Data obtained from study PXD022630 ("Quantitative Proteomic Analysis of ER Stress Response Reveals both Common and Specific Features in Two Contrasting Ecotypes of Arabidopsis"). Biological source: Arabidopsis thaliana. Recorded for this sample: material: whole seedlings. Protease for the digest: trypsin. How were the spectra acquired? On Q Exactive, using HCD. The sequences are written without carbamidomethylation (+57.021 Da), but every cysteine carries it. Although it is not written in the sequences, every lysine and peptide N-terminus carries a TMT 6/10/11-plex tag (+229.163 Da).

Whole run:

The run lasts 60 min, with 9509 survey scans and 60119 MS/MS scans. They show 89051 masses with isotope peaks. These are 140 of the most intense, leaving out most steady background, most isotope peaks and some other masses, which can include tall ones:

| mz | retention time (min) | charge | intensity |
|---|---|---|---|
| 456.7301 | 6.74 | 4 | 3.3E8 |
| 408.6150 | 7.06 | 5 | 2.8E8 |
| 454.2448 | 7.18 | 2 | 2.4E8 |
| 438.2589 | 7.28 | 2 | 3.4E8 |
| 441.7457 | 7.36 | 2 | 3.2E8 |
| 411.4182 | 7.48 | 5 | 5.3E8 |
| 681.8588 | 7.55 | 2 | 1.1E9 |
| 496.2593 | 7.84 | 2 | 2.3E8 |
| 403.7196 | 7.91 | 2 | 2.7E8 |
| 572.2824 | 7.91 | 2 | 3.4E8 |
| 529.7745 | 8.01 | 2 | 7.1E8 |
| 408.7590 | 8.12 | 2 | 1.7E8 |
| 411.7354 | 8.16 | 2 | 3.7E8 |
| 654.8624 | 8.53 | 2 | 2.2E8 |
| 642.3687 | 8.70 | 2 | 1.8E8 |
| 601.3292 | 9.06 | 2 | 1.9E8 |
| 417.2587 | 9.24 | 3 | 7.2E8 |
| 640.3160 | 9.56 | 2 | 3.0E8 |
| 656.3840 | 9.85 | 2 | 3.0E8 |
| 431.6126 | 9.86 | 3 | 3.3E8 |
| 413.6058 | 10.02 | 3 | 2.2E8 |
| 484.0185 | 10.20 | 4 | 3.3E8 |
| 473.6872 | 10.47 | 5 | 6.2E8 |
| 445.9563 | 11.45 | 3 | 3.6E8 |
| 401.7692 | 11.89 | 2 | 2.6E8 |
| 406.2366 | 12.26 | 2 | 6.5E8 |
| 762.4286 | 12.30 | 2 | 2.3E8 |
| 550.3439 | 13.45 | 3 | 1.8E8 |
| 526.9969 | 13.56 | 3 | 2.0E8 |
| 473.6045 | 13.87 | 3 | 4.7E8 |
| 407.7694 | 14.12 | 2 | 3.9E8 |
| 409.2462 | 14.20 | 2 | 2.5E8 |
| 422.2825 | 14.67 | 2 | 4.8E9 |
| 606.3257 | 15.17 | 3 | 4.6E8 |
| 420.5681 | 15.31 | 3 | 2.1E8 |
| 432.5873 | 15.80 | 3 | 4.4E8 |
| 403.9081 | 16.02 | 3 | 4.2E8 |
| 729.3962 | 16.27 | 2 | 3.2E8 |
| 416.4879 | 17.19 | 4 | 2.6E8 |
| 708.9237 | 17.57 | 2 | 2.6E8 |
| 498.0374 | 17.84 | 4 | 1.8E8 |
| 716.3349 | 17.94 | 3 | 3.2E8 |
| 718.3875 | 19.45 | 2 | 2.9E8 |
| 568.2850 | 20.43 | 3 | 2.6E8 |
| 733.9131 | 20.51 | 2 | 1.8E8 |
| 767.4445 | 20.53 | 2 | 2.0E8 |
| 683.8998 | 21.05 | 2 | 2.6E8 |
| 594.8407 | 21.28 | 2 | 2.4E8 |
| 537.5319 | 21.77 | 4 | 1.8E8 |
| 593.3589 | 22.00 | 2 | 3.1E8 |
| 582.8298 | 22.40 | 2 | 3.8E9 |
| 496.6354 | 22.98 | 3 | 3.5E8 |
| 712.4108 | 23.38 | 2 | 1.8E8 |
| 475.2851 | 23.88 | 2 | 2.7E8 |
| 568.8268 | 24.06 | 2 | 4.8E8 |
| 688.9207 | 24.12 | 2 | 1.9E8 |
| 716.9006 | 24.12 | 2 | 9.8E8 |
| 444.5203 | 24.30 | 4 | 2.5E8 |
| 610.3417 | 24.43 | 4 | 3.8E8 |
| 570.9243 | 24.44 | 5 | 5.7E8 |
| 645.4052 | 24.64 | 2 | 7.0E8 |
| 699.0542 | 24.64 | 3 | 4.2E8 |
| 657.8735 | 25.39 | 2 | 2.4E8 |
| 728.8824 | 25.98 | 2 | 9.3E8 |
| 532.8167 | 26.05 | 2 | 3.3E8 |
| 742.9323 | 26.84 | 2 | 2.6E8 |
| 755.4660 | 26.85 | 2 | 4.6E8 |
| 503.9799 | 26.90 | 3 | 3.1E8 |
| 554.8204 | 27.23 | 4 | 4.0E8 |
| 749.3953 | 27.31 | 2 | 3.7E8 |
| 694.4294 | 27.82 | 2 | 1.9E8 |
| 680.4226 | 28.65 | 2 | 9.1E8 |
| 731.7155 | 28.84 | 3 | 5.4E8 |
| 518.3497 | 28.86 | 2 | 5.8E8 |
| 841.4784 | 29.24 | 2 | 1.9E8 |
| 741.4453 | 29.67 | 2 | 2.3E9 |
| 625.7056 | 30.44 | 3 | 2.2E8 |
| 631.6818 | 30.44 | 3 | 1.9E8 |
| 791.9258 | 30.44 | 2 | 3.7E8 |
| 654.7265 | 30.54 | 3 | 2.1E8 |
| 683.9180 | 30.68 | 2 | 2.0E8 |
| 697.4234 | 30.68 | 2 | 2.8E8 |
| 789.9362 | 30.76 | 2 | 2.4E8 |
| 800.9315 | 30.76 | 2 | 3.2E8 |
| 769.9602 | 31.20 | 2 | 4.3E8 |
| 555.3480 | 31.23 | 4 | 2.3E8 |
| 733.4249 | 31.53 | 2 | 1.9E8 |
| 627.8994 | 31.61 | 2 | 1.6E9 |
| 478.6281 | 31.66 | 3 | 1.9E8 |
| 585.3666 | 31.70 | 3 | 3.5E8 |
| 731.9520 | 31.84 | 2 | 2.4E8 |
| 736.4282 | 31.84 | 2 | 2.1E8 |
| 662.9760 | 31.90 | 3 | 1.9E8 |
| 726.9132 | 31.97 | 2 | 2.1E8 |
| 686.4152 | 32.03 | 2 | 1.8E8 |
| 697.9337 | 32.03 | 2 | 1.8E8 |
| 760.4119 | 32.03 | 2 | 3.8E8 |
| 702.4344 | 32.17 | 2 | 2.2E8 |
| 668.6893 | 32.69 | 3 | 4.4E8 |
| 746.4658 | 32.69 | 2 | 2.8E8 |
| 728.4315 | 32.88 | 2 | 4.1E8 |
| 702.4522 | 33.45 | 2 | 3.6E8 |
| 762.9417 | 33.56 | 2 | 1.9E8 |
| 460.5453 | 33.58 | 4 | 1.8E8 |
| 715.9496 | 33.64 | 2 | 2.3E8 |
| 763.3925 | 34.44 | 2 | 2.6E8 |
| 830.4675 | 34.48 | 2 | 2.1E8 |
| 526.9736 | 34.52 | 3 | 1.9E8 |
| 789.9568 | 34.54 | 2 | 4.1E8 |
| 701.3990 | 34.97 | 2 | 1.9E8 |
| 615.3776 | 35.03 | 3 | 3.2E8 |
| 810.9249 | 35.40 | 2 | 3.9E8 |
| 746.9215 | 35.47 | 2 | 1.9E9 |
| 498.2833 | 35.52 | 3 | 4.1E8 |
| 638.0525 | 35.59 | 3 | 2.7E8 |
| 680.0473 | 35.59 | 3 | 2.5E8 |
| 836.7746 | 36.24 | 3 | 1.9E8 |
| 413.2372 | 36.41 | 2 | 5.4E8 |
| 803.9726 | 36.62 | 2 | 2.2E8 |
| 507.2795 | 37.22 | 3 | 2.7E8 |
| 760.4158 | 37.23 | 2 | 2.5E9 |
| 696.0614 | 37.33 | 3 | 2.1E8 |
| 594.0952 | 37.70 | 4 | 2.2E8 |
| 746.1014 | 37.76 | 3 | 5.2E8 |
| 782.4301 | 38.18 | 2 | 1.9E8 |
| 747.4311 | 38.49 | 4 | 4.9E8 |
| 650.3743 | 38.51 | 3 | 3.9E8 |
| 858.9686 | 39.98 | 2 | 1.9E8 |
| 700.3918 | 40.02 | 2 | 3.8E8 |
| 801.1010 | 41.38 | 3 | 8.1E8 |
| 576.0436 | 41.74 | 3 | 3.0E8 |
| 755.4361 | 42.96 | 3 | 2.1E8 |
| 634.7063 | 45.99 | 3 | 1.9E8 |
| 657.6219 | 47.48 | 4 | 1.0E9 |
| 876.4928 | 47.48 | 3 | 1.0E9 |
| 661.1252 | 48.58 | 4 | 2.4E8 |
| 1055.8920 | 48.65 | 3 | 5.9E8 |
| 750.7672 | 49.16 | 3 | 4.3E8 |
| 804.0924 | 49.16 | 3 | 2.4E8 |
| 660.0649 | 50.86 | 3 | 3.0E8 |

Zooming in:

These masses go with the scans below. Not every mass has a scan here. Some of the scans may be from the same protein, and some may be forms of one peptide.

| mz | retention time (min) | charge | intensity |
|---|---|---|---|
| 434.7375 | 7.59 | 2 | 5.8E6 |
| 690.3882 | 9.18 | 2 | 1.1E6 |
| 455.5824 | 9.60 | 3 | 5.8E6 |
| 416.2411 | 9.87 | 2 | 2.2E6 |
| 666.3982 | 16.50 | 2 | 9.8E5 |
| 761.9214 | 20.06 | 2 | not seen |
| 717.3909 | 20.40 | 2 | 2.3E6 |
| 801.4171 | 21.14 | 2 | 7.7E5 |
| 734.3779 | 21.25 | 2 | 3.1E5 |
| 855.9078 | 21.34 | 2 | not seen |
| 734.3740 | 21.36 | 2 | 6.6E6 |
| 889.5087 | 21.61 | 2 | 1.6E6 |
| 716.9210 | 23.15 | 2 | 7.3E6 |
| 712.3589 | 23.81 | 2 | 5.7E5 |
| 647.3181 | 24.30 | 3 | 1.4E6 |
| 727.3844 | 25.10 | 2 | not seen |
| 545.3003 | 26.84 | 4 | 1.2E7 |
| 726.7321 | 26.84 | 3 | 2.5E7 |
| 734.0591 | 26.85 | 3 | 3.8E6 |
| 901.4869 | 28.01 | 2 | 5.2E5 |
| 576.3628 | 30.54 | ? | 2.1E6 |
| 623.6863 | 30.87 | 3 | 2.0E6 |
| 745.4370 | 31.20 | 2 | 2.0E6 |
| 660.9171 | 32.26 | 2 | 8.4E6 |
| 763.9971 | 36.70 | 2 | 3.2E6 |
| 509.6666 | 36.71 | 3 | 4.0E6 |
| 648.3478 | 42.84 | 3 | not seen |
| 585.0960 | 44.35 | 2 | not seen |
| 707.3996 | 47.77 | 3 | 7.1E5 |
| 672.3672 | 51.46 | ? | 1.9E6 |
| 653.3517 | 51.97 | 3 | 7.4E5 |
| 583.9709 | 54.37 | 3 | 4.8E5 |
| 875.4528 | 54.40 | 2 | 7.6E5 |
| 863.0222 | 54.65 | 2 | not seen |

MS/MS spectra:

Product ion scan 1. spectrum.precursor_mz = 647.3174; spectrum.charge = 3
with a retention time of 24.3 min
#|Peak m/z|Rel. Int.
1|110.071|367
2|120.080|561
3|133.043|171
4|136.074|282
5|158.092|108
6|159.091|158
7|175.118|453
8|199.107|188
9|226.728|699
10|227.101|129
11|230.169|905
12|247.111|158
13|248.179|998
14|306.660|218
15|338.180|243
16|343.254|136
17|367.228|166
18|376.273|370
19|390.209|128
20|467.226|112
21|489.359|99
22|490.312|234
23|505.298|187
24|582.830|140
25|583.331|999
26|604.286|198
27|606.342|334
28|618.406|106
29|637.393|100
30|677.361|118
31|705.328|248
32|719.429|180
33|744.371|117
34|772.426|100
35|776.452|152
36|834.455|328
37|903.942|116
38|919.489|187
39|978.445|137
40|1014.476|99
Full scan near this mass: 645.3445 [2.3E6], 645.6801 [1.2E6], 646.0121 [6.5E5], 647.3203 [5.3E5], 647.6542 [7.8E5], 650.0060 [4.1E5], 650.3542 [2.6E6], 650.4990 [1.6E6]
Peaks accounted for: 175.118 y1 +R, 338.180 y2 +Y, 467.226 y3 +E, 604.286 y4 +H, 705.328 y5 +T, 978.445 y7 +CL, 505.298 b2 +FQ, 606.342 b3 +T, 719.429 b4 +L, 834.455 b5 +D, 158.092 y1-NH3, 110.071 H immonium, 120.080 F immonium, 133.043 C(cam) immonium, 136.074 Y immonium, 230.169 cleaved tag
Plausible peptides: {"FQTLDQCLTHEYR": 0.99}
Protein: Small ribosomal subunit protein mS47 (At4g31810, Q8RXN4)

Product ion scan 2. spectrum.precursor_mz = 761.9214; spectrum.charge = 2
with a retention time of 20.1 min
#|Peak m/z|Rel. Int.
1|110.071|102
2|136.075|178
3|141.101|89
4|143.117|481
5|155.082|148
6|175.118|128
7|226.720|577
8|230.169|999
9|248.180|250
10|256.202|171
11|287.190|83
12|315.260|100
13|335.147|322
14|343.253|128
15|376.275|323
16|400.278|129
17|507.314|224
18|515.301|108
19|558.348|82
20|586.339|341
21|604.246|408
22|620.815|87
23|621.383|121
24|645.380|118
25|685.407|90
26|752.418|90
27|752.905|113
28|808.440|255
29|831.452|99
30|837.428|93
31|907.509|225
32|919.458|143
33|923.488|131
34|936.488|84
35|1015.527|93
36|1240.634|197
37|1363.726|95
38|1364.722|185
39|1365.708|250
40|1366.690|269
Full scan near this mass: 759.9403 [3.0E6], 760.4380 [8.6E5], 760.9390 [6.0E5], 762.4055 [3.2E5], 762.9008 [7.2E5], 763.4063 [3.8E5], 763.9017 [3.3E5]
Peaks accounted for: 376.275 y1 +K, 507.314 y2 +M, 837.428 y5 +QSD, 936.488 y6 +V, 287.190 b1 +G, 400.278 b2 +L, 586.339 b4 +AD, 685.407 b5 +V, 1015.527 b8 +QSD, 919.458 y6-NH3, 558.348 a4, 752.418 precursor-H2O²⁺, 752.905 precursor-NH3²⁺, 230.169 cleaved tag
Plausible peptides: {"GLADVQSDMK at M+1": 0.99}
Protein: Serine/threonine-protein kinase TIO (TIO, Q2QAV0)

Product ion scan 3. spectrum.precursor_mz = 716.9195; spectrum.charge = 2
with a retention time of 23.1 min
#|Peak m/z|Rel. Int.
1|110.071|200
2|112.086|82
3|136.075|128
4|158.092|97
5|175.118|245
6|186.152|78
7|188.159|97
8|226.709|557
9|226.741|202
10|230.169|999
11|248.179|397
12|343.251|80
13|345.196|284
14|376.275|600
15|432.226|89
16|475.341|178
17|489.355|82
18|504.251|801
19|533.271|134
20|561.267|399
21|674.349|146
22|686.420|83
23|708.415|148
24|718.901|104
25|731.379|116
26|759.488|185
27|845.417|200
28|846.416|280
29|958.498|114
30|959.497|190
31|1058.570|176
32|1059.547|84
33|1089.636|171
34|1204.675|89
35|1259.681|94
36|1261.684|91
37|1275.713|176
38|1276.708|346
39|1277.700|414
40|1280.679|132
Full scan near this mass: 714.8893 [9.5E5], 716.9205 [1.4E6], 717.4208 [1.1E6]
Peaks accounted for: 376.275 y1 +K, 475.341 y2 +V, 759.488 y5 +GNL, 345.196 b1 +D, 432.226 b2 +S, 561.267 b3 +E, 674.349 b4 +I, 731.379 b5 +G, 845.417 b6 +N, 958.498 b7 +L, 533.271 a3, 708.415 precursor-NH3²⁺, 230.169 cleaved tag
Plausible peptides: {"DSEIGNLVK": 0.99}
Protein: UDP-glycosyltransferase 79B2 (UGT79B2, Q9T080) (or a close relative)

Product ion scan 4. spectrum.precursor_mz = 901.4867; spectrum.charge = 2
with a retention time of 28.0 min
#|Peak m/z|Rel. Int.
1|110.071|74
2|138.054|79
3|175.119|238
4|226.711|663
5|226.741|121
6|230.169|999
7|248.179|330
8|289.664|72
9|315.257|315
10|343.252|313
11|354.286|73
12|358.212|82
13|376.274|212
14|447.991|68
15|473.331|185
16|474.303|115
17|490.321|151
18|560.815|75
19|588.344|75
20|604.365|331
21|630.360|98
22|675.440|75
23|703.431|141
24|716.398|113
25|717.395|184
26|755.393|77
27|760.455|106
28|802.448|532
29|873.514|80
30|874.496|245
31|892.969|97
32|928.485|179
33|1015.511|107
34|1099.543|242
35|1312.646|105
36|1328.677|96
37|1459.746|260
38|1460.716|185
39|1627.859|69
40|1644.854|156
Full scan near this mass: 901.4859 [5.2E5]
Peaks accounted for: 175.119 y1 +R, 474.303 y4 +VTV, 717.395 y6 +NE, 928.485 y8 +PN, 1099.543 y10 +GN, 1312.646 y12 +NV, 343.252 b1 +I, 490.321 b2 +F, 604.365 b3 +N, 703.431 b4 +V, 760.455 b5 +G, 874.496 b6 +N, 1328.677 b10, 1627.859 b13 +VTV, 358.212 y3-NH3, 315.257 a1, 675.440 a4, 892.969 precursor-NH3²⁺, 230.169 cleaved tag
Plausible peptides: {"IFNVGNPNNEVTVR": 0.99}
Protein: UDP-D-apiose/UDP-D-xylose synthase 2 (AXS2, Q9SGE0) (or a close relative)

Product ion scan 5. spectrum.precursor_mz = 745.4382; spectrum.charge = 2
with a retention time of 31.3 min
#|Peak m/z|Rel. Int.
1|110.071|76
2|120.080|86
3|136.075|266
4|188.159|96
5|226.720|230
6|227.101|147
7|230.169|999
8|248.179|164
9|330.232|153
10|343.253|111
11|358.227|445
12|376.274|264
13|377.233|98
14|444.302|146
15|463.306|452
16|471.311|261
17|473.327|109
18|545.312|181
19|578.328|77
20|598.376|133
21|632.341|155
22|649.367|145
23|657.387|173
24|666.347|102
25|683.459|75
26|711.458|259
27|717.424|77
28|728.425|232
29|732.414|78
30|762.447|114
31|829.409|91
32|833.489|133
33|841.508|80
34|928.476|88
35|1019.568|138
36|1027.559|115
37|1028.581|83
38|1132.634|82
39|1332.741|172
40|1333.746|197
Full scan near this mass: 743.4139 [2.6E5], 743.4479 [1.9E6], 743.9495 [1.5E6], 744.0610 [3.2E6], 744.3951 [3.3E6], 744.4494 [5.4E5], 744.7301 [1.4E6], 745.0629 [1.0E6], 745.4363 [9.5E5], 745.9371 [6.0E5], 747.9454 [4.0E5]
Peaks accounted for: 376.274 y1 +K, 463.306 y2 +S, 578.328 y3 +D, 649.367 y4 +A, 762.447 y5 +I, 833.489 y6 +A, 1019.568 y7 +W, 1132.634 y8 +I, 358.227 b1 +Q, 471.311 b2 +I, 657.387 b3 +W, 728.425 b4 +A, 841.508 b5 +I, 1027.559 b7 +AD, 632.341 y4-NH3, 330.232 a1, 230.169 cleaved tag
Plausible peptides: {"QIWAIADSK": 0.99}
Protein: EH domain-containing protein 1 (EHD1, Q94CF0)

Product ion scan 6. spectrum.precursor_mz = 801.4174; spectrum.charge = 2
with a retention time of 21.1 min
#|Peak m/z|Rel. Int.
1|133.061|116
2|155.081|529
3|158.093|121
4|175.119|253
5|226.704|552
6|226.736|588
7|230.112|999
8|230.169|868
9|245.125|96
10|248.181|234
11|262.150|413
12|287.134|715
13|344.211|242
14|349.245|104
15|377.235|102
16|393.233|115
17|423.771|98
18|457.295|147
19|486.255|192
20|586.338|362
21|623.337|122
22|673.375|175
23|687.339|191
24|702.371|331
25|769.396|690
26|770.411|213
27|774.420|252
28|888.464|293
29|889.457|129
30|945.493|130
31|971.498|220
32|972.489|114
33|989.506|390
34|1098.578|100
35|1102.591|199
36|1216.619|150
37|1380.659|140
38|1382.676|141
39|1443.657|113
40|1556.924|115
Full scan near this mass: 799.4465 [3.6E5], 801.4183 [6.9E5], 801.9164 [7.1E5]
Peaks accounted for: 133.061 y1 +N, 230.112 y2 +P, 287.134 y3 +G, 344.211 b1 +N, 457.295 b2 +L, 586.338 b3 +E, 673.375 b4 +S, 774.420 b5 +T, 888.464 b6 +N, 989.506 b7 +T, 1102.591 b8 +I, 1216.619 b9 +N, 971.498 b7-H2O, 972.489 b7-NH3, 230.169 cleaved tag, 889.457 b6 13C
Plausible peptides: {"NLESTNTINVGPN": 0.99}
Protein: UDP-glycosyltransferase 79B2 (UGT79B2, Q9T080)

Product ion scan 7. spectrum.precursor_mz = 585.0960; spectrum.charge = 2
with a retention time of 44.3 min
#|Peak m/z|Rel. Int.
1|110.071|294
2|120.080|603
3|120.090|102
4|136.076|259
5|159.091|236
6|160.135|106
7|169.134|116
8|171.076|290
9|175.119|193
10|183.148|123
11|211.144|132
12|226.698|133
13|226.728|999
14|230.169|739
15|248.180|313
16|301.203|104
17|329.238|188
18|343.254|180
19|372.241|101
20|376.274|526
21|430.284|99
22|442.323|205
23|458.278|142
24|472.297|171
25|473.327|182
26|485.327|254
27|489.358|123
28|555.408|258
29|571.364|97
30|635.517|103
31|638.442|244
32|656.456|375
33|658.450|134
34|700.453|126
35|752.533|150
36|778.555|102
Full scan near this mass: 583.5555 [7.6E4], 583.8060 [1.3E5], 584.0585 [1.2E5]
Peaks accounted for: -
Plausible peptides: unknown

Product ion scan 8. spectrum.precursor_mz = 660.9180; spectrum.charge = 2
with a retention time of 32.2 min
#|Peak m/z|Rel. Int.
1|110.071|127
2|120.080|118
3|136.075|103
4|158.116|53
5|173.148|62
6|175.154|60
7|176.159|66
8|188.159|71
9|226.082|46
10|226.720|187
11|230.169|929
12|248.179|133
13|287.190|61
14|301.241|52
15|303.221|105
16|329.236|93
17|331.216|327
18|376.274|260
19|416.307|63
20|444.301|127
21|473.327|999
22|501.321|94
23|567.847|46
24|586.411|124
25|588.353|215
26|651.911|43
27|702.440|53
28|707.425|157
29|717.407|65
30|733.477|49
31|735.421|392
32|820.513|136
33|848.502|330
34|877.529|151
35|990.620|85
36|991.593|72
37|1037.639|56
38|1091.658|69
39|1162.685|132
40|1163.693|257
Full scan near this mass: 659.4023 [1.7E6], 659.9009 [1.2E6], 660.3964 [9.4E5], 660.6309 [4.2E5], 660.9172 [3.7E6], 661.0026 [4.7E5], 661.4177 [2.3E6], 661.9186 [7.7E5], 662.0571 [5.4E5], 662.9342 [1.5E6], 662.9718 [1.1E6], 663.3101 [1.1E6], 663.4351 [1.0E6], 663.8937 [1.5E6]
Peaks accounted for: 376.274 y1 +K, 473.327 y2 +P, 586.411 y3 +L, 733.477 y4 +F, 820.513 y5 +S, 877.529 y6 +G, 990.620 y7 +I, 331.216 b1 +T, 444.301 b2 +I, 501.321 b3 +G, 588.353 b4 +S, 735.421 b5 +F, 848.502 b6 +L, 717.407 b5-H2O, 303.221 a1, 416.307 a2, 707.425 a5, 651.911 precursor-H2O²⁺, 120.080 F immonium, 230.169 cleaved tag
Plausible peptides: {"TIGSFLPK": 0.99}
Protein: UDP-D-apiose/UDP-D-xylose synthase 2 (AXS2, Q9SGE0) (or a close relative)

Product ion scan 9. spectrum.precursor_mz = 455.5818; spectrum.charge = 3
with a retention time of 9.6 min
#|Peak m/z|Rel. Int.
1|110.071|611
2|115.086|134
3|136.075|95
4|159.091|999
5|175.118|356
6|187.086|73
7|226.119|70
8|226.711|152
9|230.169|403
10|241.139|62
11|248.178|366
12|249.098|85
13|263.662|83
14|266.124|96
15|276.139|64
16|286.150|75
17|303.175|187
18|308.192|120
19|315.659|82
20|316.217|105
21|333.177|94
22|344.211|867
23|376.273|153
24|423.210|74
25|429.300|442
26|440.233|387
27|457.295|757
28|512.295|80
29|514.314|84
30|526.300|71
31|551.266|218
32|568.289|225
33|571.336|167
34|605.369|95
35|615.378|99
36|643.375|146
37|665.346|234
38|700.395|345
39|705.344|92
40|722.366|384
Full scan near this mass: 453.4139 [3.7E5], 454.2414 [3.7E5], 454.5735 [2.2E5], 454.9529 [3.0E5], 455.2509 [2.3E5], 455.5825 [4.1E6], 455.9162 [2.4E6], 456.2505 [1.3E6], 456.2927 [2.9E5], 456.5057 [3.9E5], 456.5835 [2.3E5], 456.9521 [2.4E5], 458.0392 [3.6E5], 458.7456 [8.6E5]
Peaks accounted for: 175.118 y1 +R, 303.175 y2 +Q, 440.233 y3 +H, 568.289 y4 +Q, 665.346 y5 +P, 333.177 y5²⁺, 722.366 y6 +G, 344.211 b1 +N, 457.295 b2 +L, 643.375 b3 +W, 700.395 b4 +G, 286.150 y2-NH3, 423.210 y3-NH3, 551.266 y4-NH3, 276.139 y4-NH3²⁺, 705.344 y6-NH3, 316.217 a1, 429.300 a2, 615.378 a3, 226.119 int(PQ), 266.124 int(QH), 110.071 H immonium, 159.091 W immonium, 230.169 cleaved tag
Plausible peptides: {"NLWGPQHQR": 0.99}
Protein: Probable xyloglucan endotransglucosylase/hydrolase protein 32 (XTH32, Q9SJL9)

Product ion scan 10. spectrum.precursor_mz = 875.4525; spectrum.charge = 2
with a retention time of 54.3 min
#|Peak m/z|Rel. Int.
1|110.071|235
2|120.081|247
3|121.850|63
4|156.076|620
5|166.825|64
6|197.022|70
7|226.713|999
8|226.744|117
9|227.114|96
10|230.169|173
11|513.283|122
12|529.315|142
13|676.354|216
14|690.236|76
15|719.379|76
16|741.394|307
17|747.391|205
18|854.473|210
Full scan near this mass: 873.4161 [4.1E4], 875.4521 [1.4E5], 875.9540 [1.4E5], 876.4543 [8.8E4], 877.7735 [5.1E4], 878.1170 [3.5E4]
Peaks accounted for: 156.076 y1 +H, 227.114 y2 +A, 529.315 b3 +AVE, 741.394 b5 +PD, 854.473 b6 +L, 110.071 H immonium, 120.081 F immonium, 230.169 cleaved tag
Plausible peptides: {"AVEPDLIFFDFAH": 0.90}
Protein: UDP-glycosyltransferase 79B2 (UGT79B2, Q9T080) (or a close relative)

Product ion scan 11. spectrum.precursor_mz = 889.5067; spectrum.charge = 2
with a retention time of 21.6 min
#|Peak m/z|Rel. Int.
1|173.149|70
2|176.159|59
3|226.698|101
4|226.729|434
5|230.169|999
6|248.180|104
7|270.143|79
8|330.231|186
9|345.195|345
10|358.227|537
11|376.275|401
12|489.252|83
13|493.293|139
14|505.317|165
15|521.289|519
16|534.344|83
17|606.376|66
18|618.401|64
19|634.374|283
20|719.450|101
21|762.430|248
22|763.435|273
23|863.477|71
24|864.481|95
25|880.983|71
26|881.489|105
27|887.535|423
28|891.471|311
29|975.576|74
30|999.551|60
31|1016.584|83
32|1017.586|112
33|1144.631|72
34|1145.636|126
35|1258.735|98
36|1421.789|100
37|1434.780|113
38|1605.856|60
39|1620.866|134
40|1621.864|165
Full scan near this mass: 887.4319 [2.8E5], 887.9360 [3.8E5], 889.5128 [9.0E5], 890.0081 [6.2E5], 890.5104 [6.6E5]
Peaks accounted for: 376.275 y1 +K, 505.317 y2 +E, 618.401 y3 +I, 719.450 y4 +T, 887.535 y6 +PA, 1016.584 y7 +E, 1144.631 y8 +Q, 358.227 b1 +Q, 521.289 b2 +Y, 634.374 b3 +I, 762.430 b4 +Q, 891.471 b5 +E, 999.551 y7-NH3, 330.231 a1, 493.293 a2, 606.376 a3, 863.477 a5, 880.983 precursor-NH3²⁺, 270.143 int(PAT), 230.169 cleaved tag, 881.489 precursor-NH3²⁺ 13C
Plausible peptides: {"QYIQEPATIEK": 0.99}
Protein: Copia-like retroelement pol polyprotein (At2g19680, O82209)

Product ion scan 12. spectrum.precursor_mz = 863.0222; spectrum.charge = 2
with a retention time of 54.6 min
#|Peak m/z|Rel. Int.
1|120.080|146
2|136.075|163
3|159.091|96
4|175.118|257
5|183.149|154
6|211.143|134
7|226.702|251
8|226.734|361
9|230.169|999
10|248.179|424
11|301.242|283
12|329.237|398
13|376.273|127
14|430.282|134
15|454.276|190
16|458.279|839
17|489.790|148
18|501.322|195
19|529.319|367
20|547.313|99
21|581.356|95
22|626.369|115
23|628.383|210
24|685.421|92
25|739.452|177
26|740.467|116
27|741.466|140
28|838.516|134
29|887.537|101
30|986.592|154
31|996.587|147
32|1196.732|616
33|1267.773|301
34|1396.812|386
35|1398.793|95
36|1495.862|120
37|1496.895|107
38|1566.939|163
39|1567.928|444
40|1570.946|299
Peaks accounted for: 175.118 y1 +R, 986.592 y9, 1196.732 y11 +PL, 1267.773 y12 +A, 1396.812 y13 +E, 329.237 b1 +V, 458.279 b2 +E, 529.319 b3 +A, 626.369 b4 +P, 739.452 b5 +L, 838.516 b6 +V, 996.587 b8 +SA, 301.242 a1, 430.282 a2, 501.322 a3, 183.149 int(PL-CO), 211.143 int(PL), 581.356 int(PLVSAI), 230.169 cleaved tag, 740.467 b5 13C
Plausible peptides: {"VEAPLVSAIQLLSR": 0.99}
Protein: Serine/threonine-protein kinase TIO (TIO, Q2QAV0)

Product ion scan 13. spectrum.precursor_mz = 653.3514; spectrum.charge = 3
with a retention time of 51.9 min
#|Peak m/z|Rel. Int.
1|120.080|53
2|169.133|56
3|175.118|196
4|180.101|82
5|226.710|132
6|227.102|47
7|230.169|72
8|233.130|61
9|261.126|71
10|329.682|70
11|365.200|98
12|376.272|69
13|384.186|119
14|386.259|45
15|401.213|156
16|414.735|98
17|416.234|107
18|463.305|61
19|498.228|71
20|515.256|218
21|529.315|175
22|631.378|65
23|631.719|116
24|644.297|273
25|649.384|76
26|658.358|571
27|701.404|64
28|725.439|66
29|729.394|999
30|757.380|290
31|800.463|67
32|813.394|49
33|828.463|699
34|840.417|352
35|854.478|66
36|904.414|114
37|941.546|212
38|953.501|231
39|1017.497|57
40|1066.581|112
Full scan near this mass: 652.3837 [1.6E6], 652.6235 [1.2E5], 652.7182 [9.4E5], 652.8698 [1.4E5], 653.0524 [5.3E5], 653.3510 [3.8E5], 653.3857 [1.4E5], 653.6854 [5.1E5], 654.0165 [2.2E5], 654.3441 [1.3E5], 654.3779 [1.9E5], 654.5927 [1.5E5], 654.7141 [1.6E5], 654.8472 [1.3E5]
Peaks accounted for: 175.118 y1 +R, 401.213 y3 +PE, 515.256 y4 +N, 644.297 y5 +E, 757.380 y6 +I, 904.414 y7 +M(ox), 1017.497 y8 +L, 416.234 b2 +DA, 529.315 b3 +I, 658.358 b4 +E, 729.394 b5 +A, 828.463 b6 +V, 941.546 b7 +L, 384.186 y3-NH3, 498.228 y4-NH3, 840.417 y7-CH4SO, 953.501 y8-CH4SO, 1066.581 y9-CH4SO, 701.404 a5, 800.463 a6, 227.102 int(PE), 233.130 int(LM(ox)-CO), 261.126 int(LM(ox)), 230.169 cleaved tag
Plausible peptides: {"DAIEAVLLM(ox)IENPER": 0.99}
Protein: UDP-D-apiose/UDP-D-xylose synthase 2 (AXS2, Q9SGE0) (or a close relative)

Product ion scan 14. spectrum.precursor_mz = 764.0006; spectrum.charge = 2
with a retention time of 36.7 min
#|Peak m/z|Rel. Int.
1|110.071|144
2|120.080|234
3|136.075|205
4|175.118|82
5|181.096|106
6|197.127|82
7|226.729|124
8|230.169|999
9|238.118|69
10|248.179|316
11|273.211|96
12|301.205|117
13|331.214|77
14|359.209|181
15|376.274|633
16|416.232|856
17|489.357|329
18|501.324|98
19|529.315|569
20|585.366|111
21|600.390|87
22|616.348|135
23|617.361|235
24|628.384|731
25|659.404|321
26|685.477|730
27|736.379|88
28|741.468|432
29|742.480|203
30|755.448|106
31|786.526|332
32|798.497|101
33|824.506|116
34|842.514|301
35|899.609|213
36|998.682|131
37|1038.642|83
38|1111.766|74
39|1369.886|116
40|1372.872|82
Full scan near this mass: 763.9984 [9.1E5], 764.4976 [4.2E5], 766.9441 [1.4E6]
Peaks accounted for: 376.274 y1 +K, 489.357 y2 +I, 685.477 y4 +PV, 786.526 y5 +T, 899.609 y6 +I, 998.682 y7 +V, 1111.766 y8 +I, 301.205 b1 +A, 416.232 b2 +D, 529.315 b3 +I, 628.384 b4 +V, 741.468 b5 +I, 842.514 b6 +T, 1038.642 b8 +PV, 824.506 b6-H2O, 273.211 a1, 501.324 a3, 600.390 a4, 197.127 int(PV), 230.169 cleaved tag, 742.480 b5 13C
Plausible peptides: {"ADIVITPVIK": 0.90}
Protein: Metallo-hydrolase/oxidoreductase superfamily protein (T3M22.5, Q9C535)

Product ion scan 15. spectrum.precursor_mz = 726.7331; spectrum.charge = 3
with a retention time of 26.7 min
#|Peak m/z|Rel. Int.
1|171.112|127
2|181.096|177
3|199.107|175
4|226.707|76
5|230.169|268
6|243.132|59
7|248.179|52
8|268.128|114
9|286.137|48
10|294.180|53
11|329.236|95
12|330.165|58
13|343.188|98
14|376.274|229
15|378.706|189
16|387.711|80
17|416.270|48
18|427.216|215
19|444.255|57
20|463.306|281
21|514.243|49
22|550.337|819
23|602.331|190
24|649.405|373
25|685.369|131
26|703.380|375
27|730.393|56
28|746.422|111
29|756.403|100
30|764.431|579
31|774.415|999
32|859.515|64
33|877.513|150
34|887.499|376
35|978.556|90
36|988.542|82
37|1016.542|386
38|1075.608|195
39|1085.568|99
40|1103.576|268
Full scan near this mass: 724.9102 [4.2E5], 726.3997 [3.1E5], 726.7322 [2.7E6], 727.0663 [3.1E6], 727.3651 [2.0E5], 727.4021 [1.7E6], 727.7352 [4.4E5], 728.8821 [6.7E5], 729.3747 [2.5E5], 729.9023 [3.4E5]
Peaks accounted for: 376.274 y1 +K, 463.306 y2 +S, 550.337 y3 +S, 649.405 y4 +V, 764.431 y5 +D, 877.513 y6 +I, 978.556 y7 +T, 1075.608 y8 +P, 329.236 b1 +V, 416.270 b2 +S, 602.331 b4 +GE, 703.380 b5 +T, 774.415 b6 +A, 887.499 b7 +I, 1016.542 b8 +E, 1103.576 b9 +S, 746.422 y5-H2O, 685.369 b5-H2O, 756.403 b6-H2O, 1085.568 b9-H2O, 859.515 a7, 988.542 a8, 171.112 int(PT-CO), 181.096 int(PT-H2O), 199.107 int(PT), 243.132 int(IE), 268.128 int(SPT-H2O), 286.137 int(SPT), 330.165 int(IES), 427.216 int(IESP), 230.169 cleaved tag
Plausible peptides: {"VSGETAIESPTIDVSSK": 0.99}
Protein: UDP-D-apiose/UDP-D-xylose synthase 2 (AXS2, Q9SGE0)

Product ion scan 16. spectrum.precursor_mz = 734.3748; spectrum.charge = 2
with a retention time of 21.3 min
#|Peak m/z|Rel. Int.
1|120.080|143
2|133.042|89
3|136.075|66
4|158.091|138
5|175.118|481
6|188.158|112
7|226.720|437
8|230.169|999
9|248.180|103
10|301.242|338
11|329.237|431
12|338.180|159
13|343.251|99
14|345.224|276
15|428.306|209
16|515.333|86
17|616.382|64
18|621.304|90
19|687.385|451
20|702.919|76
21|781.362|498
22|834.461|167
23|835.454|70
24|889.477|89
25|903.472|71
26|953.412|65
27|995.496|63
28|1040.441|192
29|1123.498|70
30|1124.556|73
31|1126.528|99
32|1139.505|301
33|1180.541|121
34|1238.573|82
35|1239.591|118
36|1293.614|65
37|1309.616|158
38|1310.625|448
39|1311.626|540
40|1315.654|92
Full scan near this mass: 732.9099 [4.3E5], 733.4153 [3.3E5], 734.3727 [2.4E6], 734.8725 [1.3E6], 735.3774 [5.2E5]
Peaks accounted for: 175.118 y1 +R, 345.224 y3 +GI, 781.362 y6 +FCE, 953.412 y8 +GD, 1040.441 y9 +S, 1139.505 y10 +V, 329.237 b1 +V, 428.306 b2 +V, 515.333 b3 +S, 687.385 b5 +GD, 834.461 b6 +F, 1180.541 b9 +CEG, 1293.614 b10 +I, 158.091 y1-NH3, 301.242 a1, 120.080 F immonium, 133.042 C(cam) immonium, 230.169 cleaved tag, 835.454 b6 13C
Plausible peptides: {"VVSGDFCEGIR": 0.99}
Protein: Small ribosomal subunit protein mS47 (At4g31810, Q8RXN4)

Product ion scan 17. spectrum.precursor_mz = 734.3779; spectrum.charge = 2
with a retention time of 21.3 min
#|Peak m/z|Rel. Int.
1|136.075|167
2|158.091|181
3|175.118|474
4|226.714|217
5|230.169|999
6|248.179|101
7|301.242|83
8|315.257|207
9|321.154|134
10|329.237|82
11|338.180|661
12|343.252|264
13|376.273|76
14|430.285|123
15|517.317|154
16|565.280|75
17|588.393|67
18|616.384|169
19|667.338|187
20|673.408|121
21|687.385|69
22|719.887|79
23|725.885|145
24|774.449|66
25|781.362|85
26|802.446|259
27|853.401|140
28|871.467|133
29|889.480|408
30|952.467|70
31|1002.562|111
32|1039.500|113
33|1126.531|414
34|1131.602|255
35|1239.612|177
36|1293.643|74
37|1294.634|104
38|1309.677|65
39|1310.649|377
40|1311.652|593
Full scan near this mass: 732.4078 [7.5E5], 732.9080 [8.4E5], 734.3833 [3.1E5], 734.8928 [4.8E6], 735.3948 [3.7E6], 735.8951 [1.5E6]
Same precursor as scan 16 and at about the same time. Recurring here: that scan's b1, b5, y1 and y6.
Peaks accounted for: 175.118 y1 +R, 781.362 y6, 329.237 b1 +V, 687.385 b5, 158.091 y1-NH3, 301.242 a1, 230.169 cleaved tag
Plausible peptides: {"VVSGDFCEGIR": 0.90}
Protein: Small ribosomal subunit protein mS47 (At4g31810, Q8RXN4)
Probable co-eluting peptide: LSSVGESIEYR (2+), giving 338.180 y2, 430.285 b2, 517.317 b3, 616.384 b4, 667.338 y5, 673.408 b5, 802.446 b6, 853.401 y7, 889.480 b7, 952.467 y8, 1002.562 b8, 1039.500 y9, 1126.531 y10, 1131.602 b9

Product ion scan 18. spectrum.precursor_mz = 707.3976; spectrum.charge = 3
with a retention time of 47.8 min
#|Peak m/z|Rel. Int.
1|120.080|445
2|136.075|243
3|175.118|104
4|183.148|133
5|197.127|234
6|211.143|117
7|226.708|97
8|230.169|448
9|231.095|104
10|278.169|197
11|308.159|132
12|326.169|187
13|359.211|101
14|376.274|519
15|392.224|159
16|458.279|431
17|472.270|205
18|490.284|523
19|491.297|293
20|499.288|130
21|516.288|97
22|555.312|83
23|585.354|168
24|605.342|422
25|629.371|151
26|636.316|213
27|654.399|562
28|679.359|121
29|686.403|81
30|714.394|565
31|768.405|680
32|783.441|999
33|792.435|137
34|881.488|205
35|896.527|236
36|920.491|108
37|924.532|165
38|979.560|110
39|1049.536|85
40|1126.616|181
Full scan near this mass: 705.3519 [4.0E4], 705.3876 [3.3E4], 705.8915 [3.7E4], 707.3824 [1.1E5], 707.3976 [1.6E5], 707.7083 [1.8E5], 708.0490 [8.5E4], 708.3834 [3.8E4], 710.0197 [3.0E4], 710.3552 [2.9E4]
Peaks accounted for: 376.274 y1 +K, 491.297 y2 +D, 605.342 y3 +N, 768.405 y4 +Y, 881.488 y5 +I, 359.211 b1 +E, 458.279 b2 +V, 654.399 b4 +PV, 783.441 b5 +E, 896.527 b6 +L, 1126.616 b8 +TE, 979.560 b7-H2O, 197.127 int(VP), 231.095 int(TE), 308.159 int(PVE-H2O), 326.169 int(PVE), 136.075 Y immonium, 230.169 cleaved tag
Plausible peptides: {"EVPVELTELIYNDK": 0.99}
Protein: tRNA ligase 1 (RNL, Q0WL81)
Probable co-eluting peptide: QNLEPLFEQYINNLR (3+), giving 175.118 y1, 472.270 b2, 516.288 y4, 585.354 b3, 629.371 y5, 714.394 b4, 792.435 y6, 920.491 y7, 924.532 b6, 1049.536 y8

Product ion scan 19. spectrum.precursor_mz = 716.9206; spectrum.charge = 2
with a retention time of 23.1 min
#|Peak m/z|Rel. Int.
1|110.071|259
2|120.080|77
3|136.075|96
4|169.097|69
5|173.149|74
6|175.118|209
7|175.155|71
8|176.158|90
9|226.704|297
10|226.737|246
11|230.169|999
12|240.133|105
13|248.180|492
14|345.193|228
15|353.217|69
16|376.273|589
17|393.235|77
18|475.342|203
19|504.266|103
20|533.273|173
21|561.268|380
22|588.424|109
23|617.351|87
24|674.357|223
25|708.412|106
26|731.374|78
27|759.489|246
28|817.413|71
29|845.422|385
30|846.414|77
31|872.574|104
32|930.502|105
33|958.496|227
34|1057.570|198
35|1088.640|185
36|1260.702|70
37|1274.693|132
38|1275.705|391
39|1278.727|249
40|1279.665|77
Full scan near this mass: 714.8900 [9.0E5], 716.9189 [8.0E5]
Same precursor as scan 3 and at about the same time. Shared peaks include that scan's b3, b4, b5, b6, b7, y1, y2 and y5.
Peaks accounted for: 376.273 y1 +K, 475.342 y2 +V, 588.424 y3 +L, 759.489 y5 +GN, 872.574 y6 +I, 1088.640 y8 +SE, 345.193 b1 +D, 561.268 b3 +SE, 674.357 b4 +I, 731.374 b5 +G, 845.422 b6 +N, 958.496 b7 +L, 1057.570 b8 +V, 533.273 a3, 817.413 a6, 930.502 a7, 708.412 precursor-NH3²⁺, 230.169 cleaved tag, 846.414 b6 13C
Plausible peptides: {"DSEIGNLVK": 0.99}
Protein: UDP-glycosyltransferase 79B2 (UGT79B2, Q9T080) (or a close relative)

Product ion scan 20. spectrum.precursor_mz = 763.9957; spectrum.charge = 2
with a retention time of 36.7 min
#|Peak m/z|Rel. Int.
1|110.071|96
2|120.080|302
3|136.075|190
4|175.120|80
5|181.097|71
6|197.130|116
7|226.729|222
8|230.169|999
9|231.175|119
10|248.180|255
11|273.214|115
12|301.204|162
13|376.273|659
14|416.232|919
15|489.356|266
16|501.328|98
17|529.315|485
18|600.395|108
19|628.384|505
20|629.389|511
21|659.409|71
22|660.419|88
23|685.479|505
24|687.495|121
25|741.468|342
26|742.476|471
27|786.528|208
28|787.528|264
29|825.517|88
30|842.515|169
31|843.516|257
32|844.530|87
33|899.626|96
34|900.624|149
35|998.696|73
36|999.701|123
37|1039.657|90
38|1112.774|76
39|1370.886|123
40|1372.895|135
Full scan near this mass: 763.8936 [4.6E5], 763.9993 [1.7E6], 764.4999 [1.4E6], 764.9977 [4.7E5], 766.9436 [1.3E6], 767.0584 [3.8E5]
Same precursor as scan 14 and at about the same time. Shared peaks include that scan's b3, b4, b5, b6, y1, y2, y4 and y5.
Peaks accounted for: 376.273 y1 +K, 489.356 y2 +I, 685.479 y4 +PV, 786.528 y5 +T, 301.204 b1 +A, 416.232 b2 +D, 529.315 b3 +I, 628.384 b4 +V, 741.468 b5 +I, 842.515 b6 +T, 273.214 a1, 501.328 a3, 600.395 a4, 197.130 int(PV), 230.169 cleaved tag, 231.175 cleaved tag 13C
Plausible peptides: {"ADIVITPVIK": 0.99}
Protein: Metallo-hydrolase/oxidoreductase superfamily protein (T3M22.5, Q9C535)

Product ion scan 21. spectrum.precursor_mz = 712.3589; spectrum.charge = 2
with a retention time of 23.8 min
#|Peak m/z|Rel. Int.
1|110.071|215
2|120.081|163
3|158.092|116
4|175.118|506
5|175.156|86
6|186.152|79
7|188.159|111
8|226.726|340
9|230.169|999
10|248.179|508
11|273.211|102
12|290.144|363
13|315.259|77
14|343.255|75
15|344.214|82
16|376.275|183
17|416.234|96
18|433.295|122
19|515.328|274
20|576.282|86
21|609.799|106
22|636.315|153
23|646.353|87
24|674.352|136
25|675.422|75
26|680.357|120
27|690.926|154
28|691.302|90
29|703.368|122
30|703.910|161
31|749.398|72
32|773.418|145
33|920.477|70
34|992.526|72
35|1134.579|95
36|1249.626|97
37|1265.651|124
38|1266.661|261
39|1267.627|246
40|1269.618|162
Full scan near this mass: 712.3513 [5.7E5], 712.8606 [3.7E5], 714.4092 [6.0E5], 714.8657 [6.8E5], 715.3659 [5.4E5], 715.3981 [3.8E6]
Peaks accounted for: 175.118 y1 +R, 290.144 y2 +D, 344.214 b2 +GG, 674.352 b5 +IGC, 773.418 b6 +V, 920.477 b7 +F, 1134.579 b9 +VD, 1249.626 b10 +D, 158.092 y1-NH3, 646.353 a5, 703.368 precursor-H2O²⁺, 120.081 F immonium, 230.169 cleaved tag
Plausible peptides: {"GGIGCVFVDDR": 0.95}
Protein: ATSBT5.2 (AXX17_At1g21150, A0A178WI26)

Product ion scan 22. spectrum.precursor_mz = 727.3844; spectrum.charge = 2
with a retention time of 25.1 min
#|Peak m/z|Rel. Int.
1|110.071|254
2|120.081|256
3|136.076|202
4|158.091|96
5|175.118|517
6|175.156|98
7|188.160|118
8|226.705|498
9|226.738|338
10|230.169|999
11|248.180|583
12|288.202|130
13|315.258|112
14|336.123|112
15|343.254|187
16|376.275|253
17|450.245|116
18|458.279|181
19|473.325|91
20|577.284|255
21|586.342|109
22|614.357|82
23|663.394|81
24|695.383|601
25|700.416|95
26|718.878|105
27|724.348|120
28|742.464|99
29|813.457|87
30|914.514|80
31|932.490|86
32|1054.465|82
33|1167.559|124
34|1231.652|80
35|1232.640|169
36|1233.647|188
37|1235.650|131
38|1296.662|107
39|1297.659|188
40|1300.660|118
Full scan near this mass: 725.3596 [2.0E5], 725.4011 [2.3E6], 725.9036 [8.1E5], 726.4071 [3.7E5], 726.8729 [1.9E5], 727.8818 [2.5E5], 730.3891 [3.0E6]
Peaks accounted for: 175.118 y1 +R, 343.254 b1 +L, 458.279 b2 +D, 586.342 b3 +Q, 813.457 b5 +LN, 914.514 b6 +T, 158.091 y1-NH3, 932.490 y8-CH4SO, 315.258 a1, 695.383 precursor-CH4SO²⁺, 718.878 precursor-NH3²⁺, 120.081 F immonium, 230.169 cleaved tag
Plausible peptides: {"LDQLNTM(ox)FAR": 0.95}
Protein: Peroxidase 16 (PER16, Q96518)

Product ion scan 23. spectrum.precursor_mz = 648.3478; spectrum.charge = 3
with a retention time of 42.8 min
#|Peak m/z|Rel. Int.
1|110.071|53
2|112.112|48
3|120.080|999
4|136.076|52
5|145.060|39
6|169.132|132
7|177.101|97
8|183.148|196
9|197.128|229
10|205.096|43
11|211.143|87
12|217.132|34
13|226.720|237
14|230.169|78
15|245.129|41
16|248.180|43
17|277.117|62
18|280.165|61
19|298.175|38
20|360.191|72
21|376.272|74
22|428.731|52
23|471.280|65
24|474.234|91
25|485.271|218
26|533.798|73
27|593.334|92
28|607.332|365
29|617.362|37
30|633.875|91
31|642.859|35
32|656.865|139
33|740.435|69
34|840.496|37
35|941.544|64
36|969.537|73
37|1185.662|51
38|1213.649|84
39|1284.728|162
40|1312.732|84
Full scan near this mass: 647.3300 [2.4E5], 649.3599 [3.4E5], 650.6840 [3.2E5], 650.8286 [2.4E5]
Peaks accounted for: 474.234 y8²⁺, 110.071 H immonium, 120.080 F immonium, 230.169 cleaved tag
Plausible peptides: {"VPSGHFAAVTDVTWAR": 0.25, "DAIEAVLLMIEN(deam)PER": 0.15, "DAIEAVLLMIENPER at M+1": 0.05}

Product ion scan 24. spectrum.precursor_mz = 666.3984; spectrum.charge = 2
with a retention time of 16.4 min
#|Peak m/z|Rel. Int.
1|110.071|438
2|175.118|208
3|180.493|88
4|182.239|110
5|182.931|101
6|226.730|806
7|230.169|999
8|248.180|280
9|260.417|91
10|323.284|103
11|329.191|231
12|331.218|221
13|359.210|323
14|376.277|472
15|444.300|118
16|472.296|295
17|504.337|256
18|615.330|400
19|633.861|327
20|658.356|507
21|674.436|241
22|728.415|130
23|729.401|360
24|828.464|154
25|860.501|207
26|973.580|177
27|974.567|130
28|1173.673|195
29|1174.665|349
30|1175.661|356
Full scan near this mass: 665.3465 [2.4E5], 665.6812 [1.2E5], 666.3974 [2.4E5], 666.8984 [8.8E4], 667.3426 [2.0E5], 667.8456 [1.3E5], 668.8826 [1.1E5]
Peaks accounted for: 376.277 y1 +K, 504.337 y2 +Q, 674.436 y4 +AV, 860.501 y6 +AD, 973.580 y7 +I, 359.210 b1 +E, 472.296 b2 +I, 658.356 b4 +AD, 729.401 b5 +A, 828.464 b6 +V, 331.218 a1, 444.300 a2, 230.169 cleaved tag, 974.567 y7 13C
Plausible peptides: {"EIADAVQK": 0.99}
Protein: Protein IQ-DOMAIN 29 (IQD29, A0A1P8B0B7)

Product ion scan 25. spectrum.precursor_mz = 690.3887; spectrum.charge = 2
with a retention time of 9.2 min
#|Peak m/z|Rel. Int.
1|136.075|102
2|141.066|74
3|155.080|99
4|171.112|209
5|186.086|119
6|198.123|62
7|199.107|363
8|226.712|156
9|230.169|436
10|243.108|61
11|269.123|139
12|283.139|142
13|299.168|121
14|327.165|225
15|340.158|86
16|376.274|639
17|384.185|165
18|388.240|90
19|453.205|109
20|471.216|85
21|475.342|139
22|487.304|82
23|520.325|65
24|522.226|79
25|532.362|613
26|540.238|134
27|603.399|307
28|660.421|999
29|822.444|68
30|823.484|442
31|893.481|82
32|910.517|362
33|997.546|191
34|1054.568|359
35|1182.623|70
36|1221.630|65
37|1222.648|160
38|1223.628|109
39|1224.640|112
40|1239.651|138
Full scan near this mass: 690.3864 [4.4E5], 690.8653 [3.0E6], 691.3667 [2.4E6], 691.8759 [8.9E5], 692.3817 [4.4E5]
Peaks accounted for: 376.274 y1 +K, 520.325 y3 +SG, 822.444 y6 +CAA, 893.481 y7 +A, 388.240 b2 +SA, 487.304 b3 +V, 230.169 cleaved tag
Plausible peptides: {"SAVACAASGK": 0.90}
Protein: FAD dependent oxidoreductase domain-containing protein (AXX17_At5g67360, A0A178UIA1)

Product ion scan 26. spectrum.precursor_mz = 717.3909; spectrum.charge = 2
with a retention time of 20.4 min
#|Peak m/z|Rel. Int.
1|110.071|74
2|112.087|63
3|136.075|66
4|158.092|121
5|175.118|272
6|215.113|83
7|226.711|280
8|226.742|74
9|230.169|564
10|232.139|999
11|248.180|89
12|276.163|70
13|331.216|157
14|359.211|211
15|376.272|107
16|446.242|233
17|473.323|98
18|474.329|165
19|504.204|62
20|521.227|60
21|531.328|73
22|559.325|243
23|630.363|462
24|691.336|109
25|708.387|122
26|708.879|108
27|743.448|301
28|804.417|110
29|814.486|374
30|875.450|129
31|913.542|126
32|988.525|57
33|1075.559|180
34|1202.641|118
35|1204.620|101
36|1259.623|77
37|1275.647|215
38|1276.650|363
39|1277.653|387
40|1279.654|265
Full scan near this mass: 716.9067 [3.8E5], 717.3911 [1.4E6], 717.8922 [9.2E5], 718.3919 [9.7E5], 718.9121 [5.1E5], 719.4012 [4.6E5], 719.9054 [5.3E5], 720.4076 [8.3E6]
Peaks accounted for: 175.118 y1 +R, 232.139 y2 +G, 521.227 y5 +SSD, 691.336 y7 +AV, 804.417 y8 +L, 875.450 y9 +A, 988.525 y10 +L, 1075.559 y11 +S, 359.211 b1 +E, 446.242 b2 +S, 559.325 b3 +L, 630.363 b4 +A, 743.448 b5 +L, 814.486 b6 +A, 913.542 b7 +V, 1202.641 b10 +SSD, 158.092 y1-NH3, 215.113 y2-NH3, 504.204 y5-NH3, 331.216 a1, 531.328 a3, 708.387 precursor-H2O²⁺, 708.879 precursor-NH3²⁺, 112.087 R-NH3 immonium, 230.169 cleaved tag
Plausible peptides: {"ESLALAVSSDGR": 0.99}
Protein: U3 snoRNP-associated protein-like YAO (YAO, Q9M0V4)

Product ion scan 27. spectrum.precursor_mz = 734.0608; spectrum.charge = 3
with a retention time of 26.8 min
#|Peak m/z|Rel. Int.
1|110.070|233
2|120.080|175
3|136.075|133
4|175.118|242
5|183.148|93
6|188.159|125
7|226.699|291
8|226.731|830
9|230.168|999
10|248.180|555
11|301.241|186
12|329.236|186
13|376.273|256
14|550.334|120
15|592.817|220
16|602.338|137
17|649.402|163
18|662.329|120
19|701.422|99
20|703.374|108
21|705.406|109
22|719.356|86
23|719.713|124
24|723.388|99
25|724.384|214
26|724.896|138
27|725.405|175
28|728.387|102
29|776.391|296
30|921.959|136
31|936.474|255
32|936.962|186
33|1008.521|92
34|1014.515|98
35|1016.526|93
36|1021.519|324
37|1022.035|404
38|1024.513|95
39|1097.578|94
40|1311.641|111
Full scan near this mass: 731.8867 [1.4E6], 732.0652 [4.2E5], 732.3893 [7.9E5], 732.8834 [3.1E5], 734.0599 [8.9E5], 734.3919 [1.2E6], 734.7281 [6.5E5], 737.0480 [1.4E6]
Against scan 15, this peptide measures about 21.98 Da heavier. Recurring here: scan 15's b1, b4, b5, b8, y1, y3 and y4. Moved by the same mass: scan 15's y8 to 1097.578.
Peaks accounted for: 376.273 y1 +K, 550.334 y3 +SS, 649.402 y4 +V, 1097.578 y8, 592.817 y9²⁺ +S, 936.474 y16²⁺, 329.236 b1 +V, 602.338 b4 +SGE, 703.374 b5 +T, 1016.526 b8 +AIE, 301.241 a1, 728.387 precursor-NH3³⁺, 230.168 cleaved tag, 936.962 y16²⁺ 13C
Plausible peptides: {"VSGETAIESPTIDVSSK with a sodium ion in place of a proton (+21.982 Da); the site is not settled": 0.90}
Protein: UDP-D-apiose/UDP-D-xylose synthase 2 (AXS2, Q9SGE0)

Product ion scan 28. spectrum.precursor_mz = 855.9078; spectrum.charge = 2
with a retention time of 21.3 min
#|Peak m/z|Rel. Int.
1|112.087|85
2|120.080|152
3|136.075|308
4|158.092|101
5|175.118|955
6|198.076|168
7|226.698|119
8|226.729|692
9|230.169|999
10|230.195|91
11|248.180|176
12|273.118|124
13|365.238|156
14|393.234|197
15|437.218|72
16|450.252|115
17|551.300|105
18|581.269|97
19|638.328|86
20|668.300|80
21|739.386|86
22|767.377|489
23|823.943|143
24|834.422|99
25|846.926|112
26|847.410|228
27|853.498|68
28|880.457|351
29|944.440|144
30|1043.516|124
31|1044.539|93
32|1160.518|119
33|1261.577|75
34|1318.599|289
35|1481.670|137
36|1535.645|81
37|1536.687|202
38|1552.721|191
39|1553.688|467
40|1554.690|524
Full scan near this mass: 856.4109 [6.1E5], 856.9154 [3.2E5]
Peaks accounted for: 175.118 y1 +R, 437.218 y3 +FD, 581.269 y5 +GS, 668.300 y6 +S, 944.440 y8 +LY, 1160.518 y10 +SE, 1261.577 y11 +T, 1318.599 y12 +G, 393.234 b1 +Y, 450.252 b2 +G, 551.300 b3 +T, 638.328 b4 +S, 767.377 b5 +E, 880.457 b6 +L, 1043.516 b7 +Y, 1536.687 b12, 158.092 y1-NH3, 273.118 y2-NH3, 365.238 a1, 739.386 a5, 847.410 precursor-NH3²⁺, 112.087 R-NH3 immonium, 120.080 F immonium, 136.075 Y immonium, 230.169 cleaved tag
Plausible peptides: {"YGTSELYSGSFDR": 0.99}
Protein: U3 snoRNP-associated protein-like YAO (YAO, Q9M0V4)

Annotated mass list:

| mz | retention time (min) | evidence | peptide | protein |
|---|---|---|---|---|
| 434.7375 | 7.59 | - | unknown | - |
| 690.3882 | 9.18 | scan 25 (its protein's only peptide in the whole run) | SAVACAASGK | FAD dependent oxidoreductase domain-containing protein (A0A178UIA1) (rests on one peptide) |
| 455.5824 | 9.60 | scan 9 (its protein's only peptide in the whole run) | NLWGPQHQR | XTH32 (rests on one peptide) |
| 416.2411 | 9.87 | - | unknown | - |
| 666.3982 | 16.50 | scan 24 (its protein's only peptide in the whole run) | EIADAVQK | IQD29 (rests on one peptide) |
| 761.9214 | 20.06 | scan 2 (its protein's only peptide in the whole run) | GLADVQSDMK at M+1 | TIO (rests on one peptide) |
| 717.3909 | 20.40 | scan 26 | ESLALAVSSDGR | YAO |
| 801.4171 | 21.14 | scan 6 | NLESTNTINVGPN | UGT79B2 |
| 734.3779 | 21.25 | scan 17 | VVSGDFCEGIR | At4g31810 |
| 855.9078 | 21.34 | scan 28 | YGTSELYSGSFDR | YAO |
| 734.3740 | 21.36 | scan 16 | VVSGDFCEGIR | At4g31810 |
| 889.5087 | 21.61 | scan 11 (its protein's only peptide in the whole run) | QYIQEPATIEK | Copia-like retroelement pol polyprotein (O82209) (rests on one peptide) |
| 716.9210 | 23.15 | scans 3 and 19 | DSEIGNLVK | UGT79B2 (or a close relative) |
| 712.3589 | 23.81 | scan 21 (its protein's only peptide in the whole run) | GGIGCVFVDDR | ATSBT5.2 (A0A178WI26) (rests on one peptide) |
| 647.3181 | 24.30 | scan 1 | FQTLDQCLTHEYR | At4g31810 |
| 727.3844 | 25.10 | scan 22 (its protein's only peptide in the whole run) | LDQLNTM(ox)FAR | PER16 (rests on one peptide) |
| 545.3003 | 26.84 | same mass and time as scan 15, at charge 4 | VSGETAIESPTIDVSSK | AXS2 |
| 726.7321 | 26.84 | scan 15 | VSGETAIESPTIDVSSK | AXS2 |
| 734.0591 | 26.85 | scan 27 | VSGETAIESPTIDVSSK with a sodium ion in place of a proton (+21.982 Da); the site is not settled | AXS2 |
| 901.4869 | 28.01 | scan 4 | IFNVGNPNNEVTVR | AXS2 (or a close relative) |
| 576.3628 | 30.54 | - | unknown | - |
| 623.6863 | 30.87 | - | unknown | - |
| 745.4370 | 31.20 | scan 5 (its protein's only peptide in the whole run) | QIWAIADSK | EHD1 (rests on one peptide) |
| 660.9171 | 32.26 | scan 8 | TIGSFLPK | AXS2 (or a close relative) |
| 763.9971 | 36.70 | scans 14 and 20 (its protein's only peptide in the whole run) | ADIVITPVIK | T3M22.5 (rests on one peptide) |
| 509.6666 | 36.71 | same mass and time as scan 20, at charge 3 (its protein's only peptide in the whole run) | ADIVITPVIK | T3M22.5 (rests on one peptide) |
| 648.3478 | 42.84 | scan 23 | VPSGHFAAVTDVTWAR (only a guess) | - |
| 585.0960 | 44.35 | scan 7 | unknown | - |
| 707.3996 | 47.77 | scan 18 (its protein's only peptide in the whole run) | EVPVELTELIYNDK | RNL (rests on one peptide) |
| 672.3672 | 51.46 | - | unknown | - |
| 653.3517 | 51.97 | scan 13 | DAIEAVLLM(ox)IENPER | AXS2 (or a close relative) |
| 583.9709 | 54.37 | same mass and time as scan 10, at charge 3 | AVEPDLIFFDFAH | UGT79B2 (or a close relative) |
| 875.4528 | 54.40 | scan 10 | AVEPDLIFFDFAH | UGT79B2 (or a close relative) |
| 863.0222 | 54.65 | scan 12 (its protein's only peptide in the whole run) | VEAPLVSAIQLLSR | TIO (rests on one peptide) |

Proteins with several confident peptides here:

- Scans 1, 16 and 17: 2 peptides of Small ribosomal subunit protein mS47 (At4g31810, Q8RXN4). These scans cover residues 325-337 and 346-356 of its 409 residues.
- Scans 2 and 12: 2 peptides of Serine/threonine-protein kinase TIO (TIO, Q2QAV0). These scans cover residues 307-316 and 634-647 of its 1322 residues.
- Scans 3, 6, 10 and 19: 3 peptides of UDP-glycosyltransferase 79B2 (UGT79B2, Q9T080). These scans cover residues 106-118, 176-188 and 408-416 of its 455 residues. 2 of the peptides could also come from a close relative.
- Scans 4, 8, 13, 15 and 27: 4 peptides of UDP-D-apiose/UDP-D-xylose synthase 2 (AXS2, Q9SGE0). These scans cover residues 146-153, 267-281, 286-299 and 312-328 of its 389 residues. 3 of the peptides could also come from a close relative.
- Scans 26 and 28: 2 peptides of U3 snoRNP-associated protein-like YAO (YAO, Q9M0V4). These scans cover residues 224-235 and 274-286 of its 504 residues.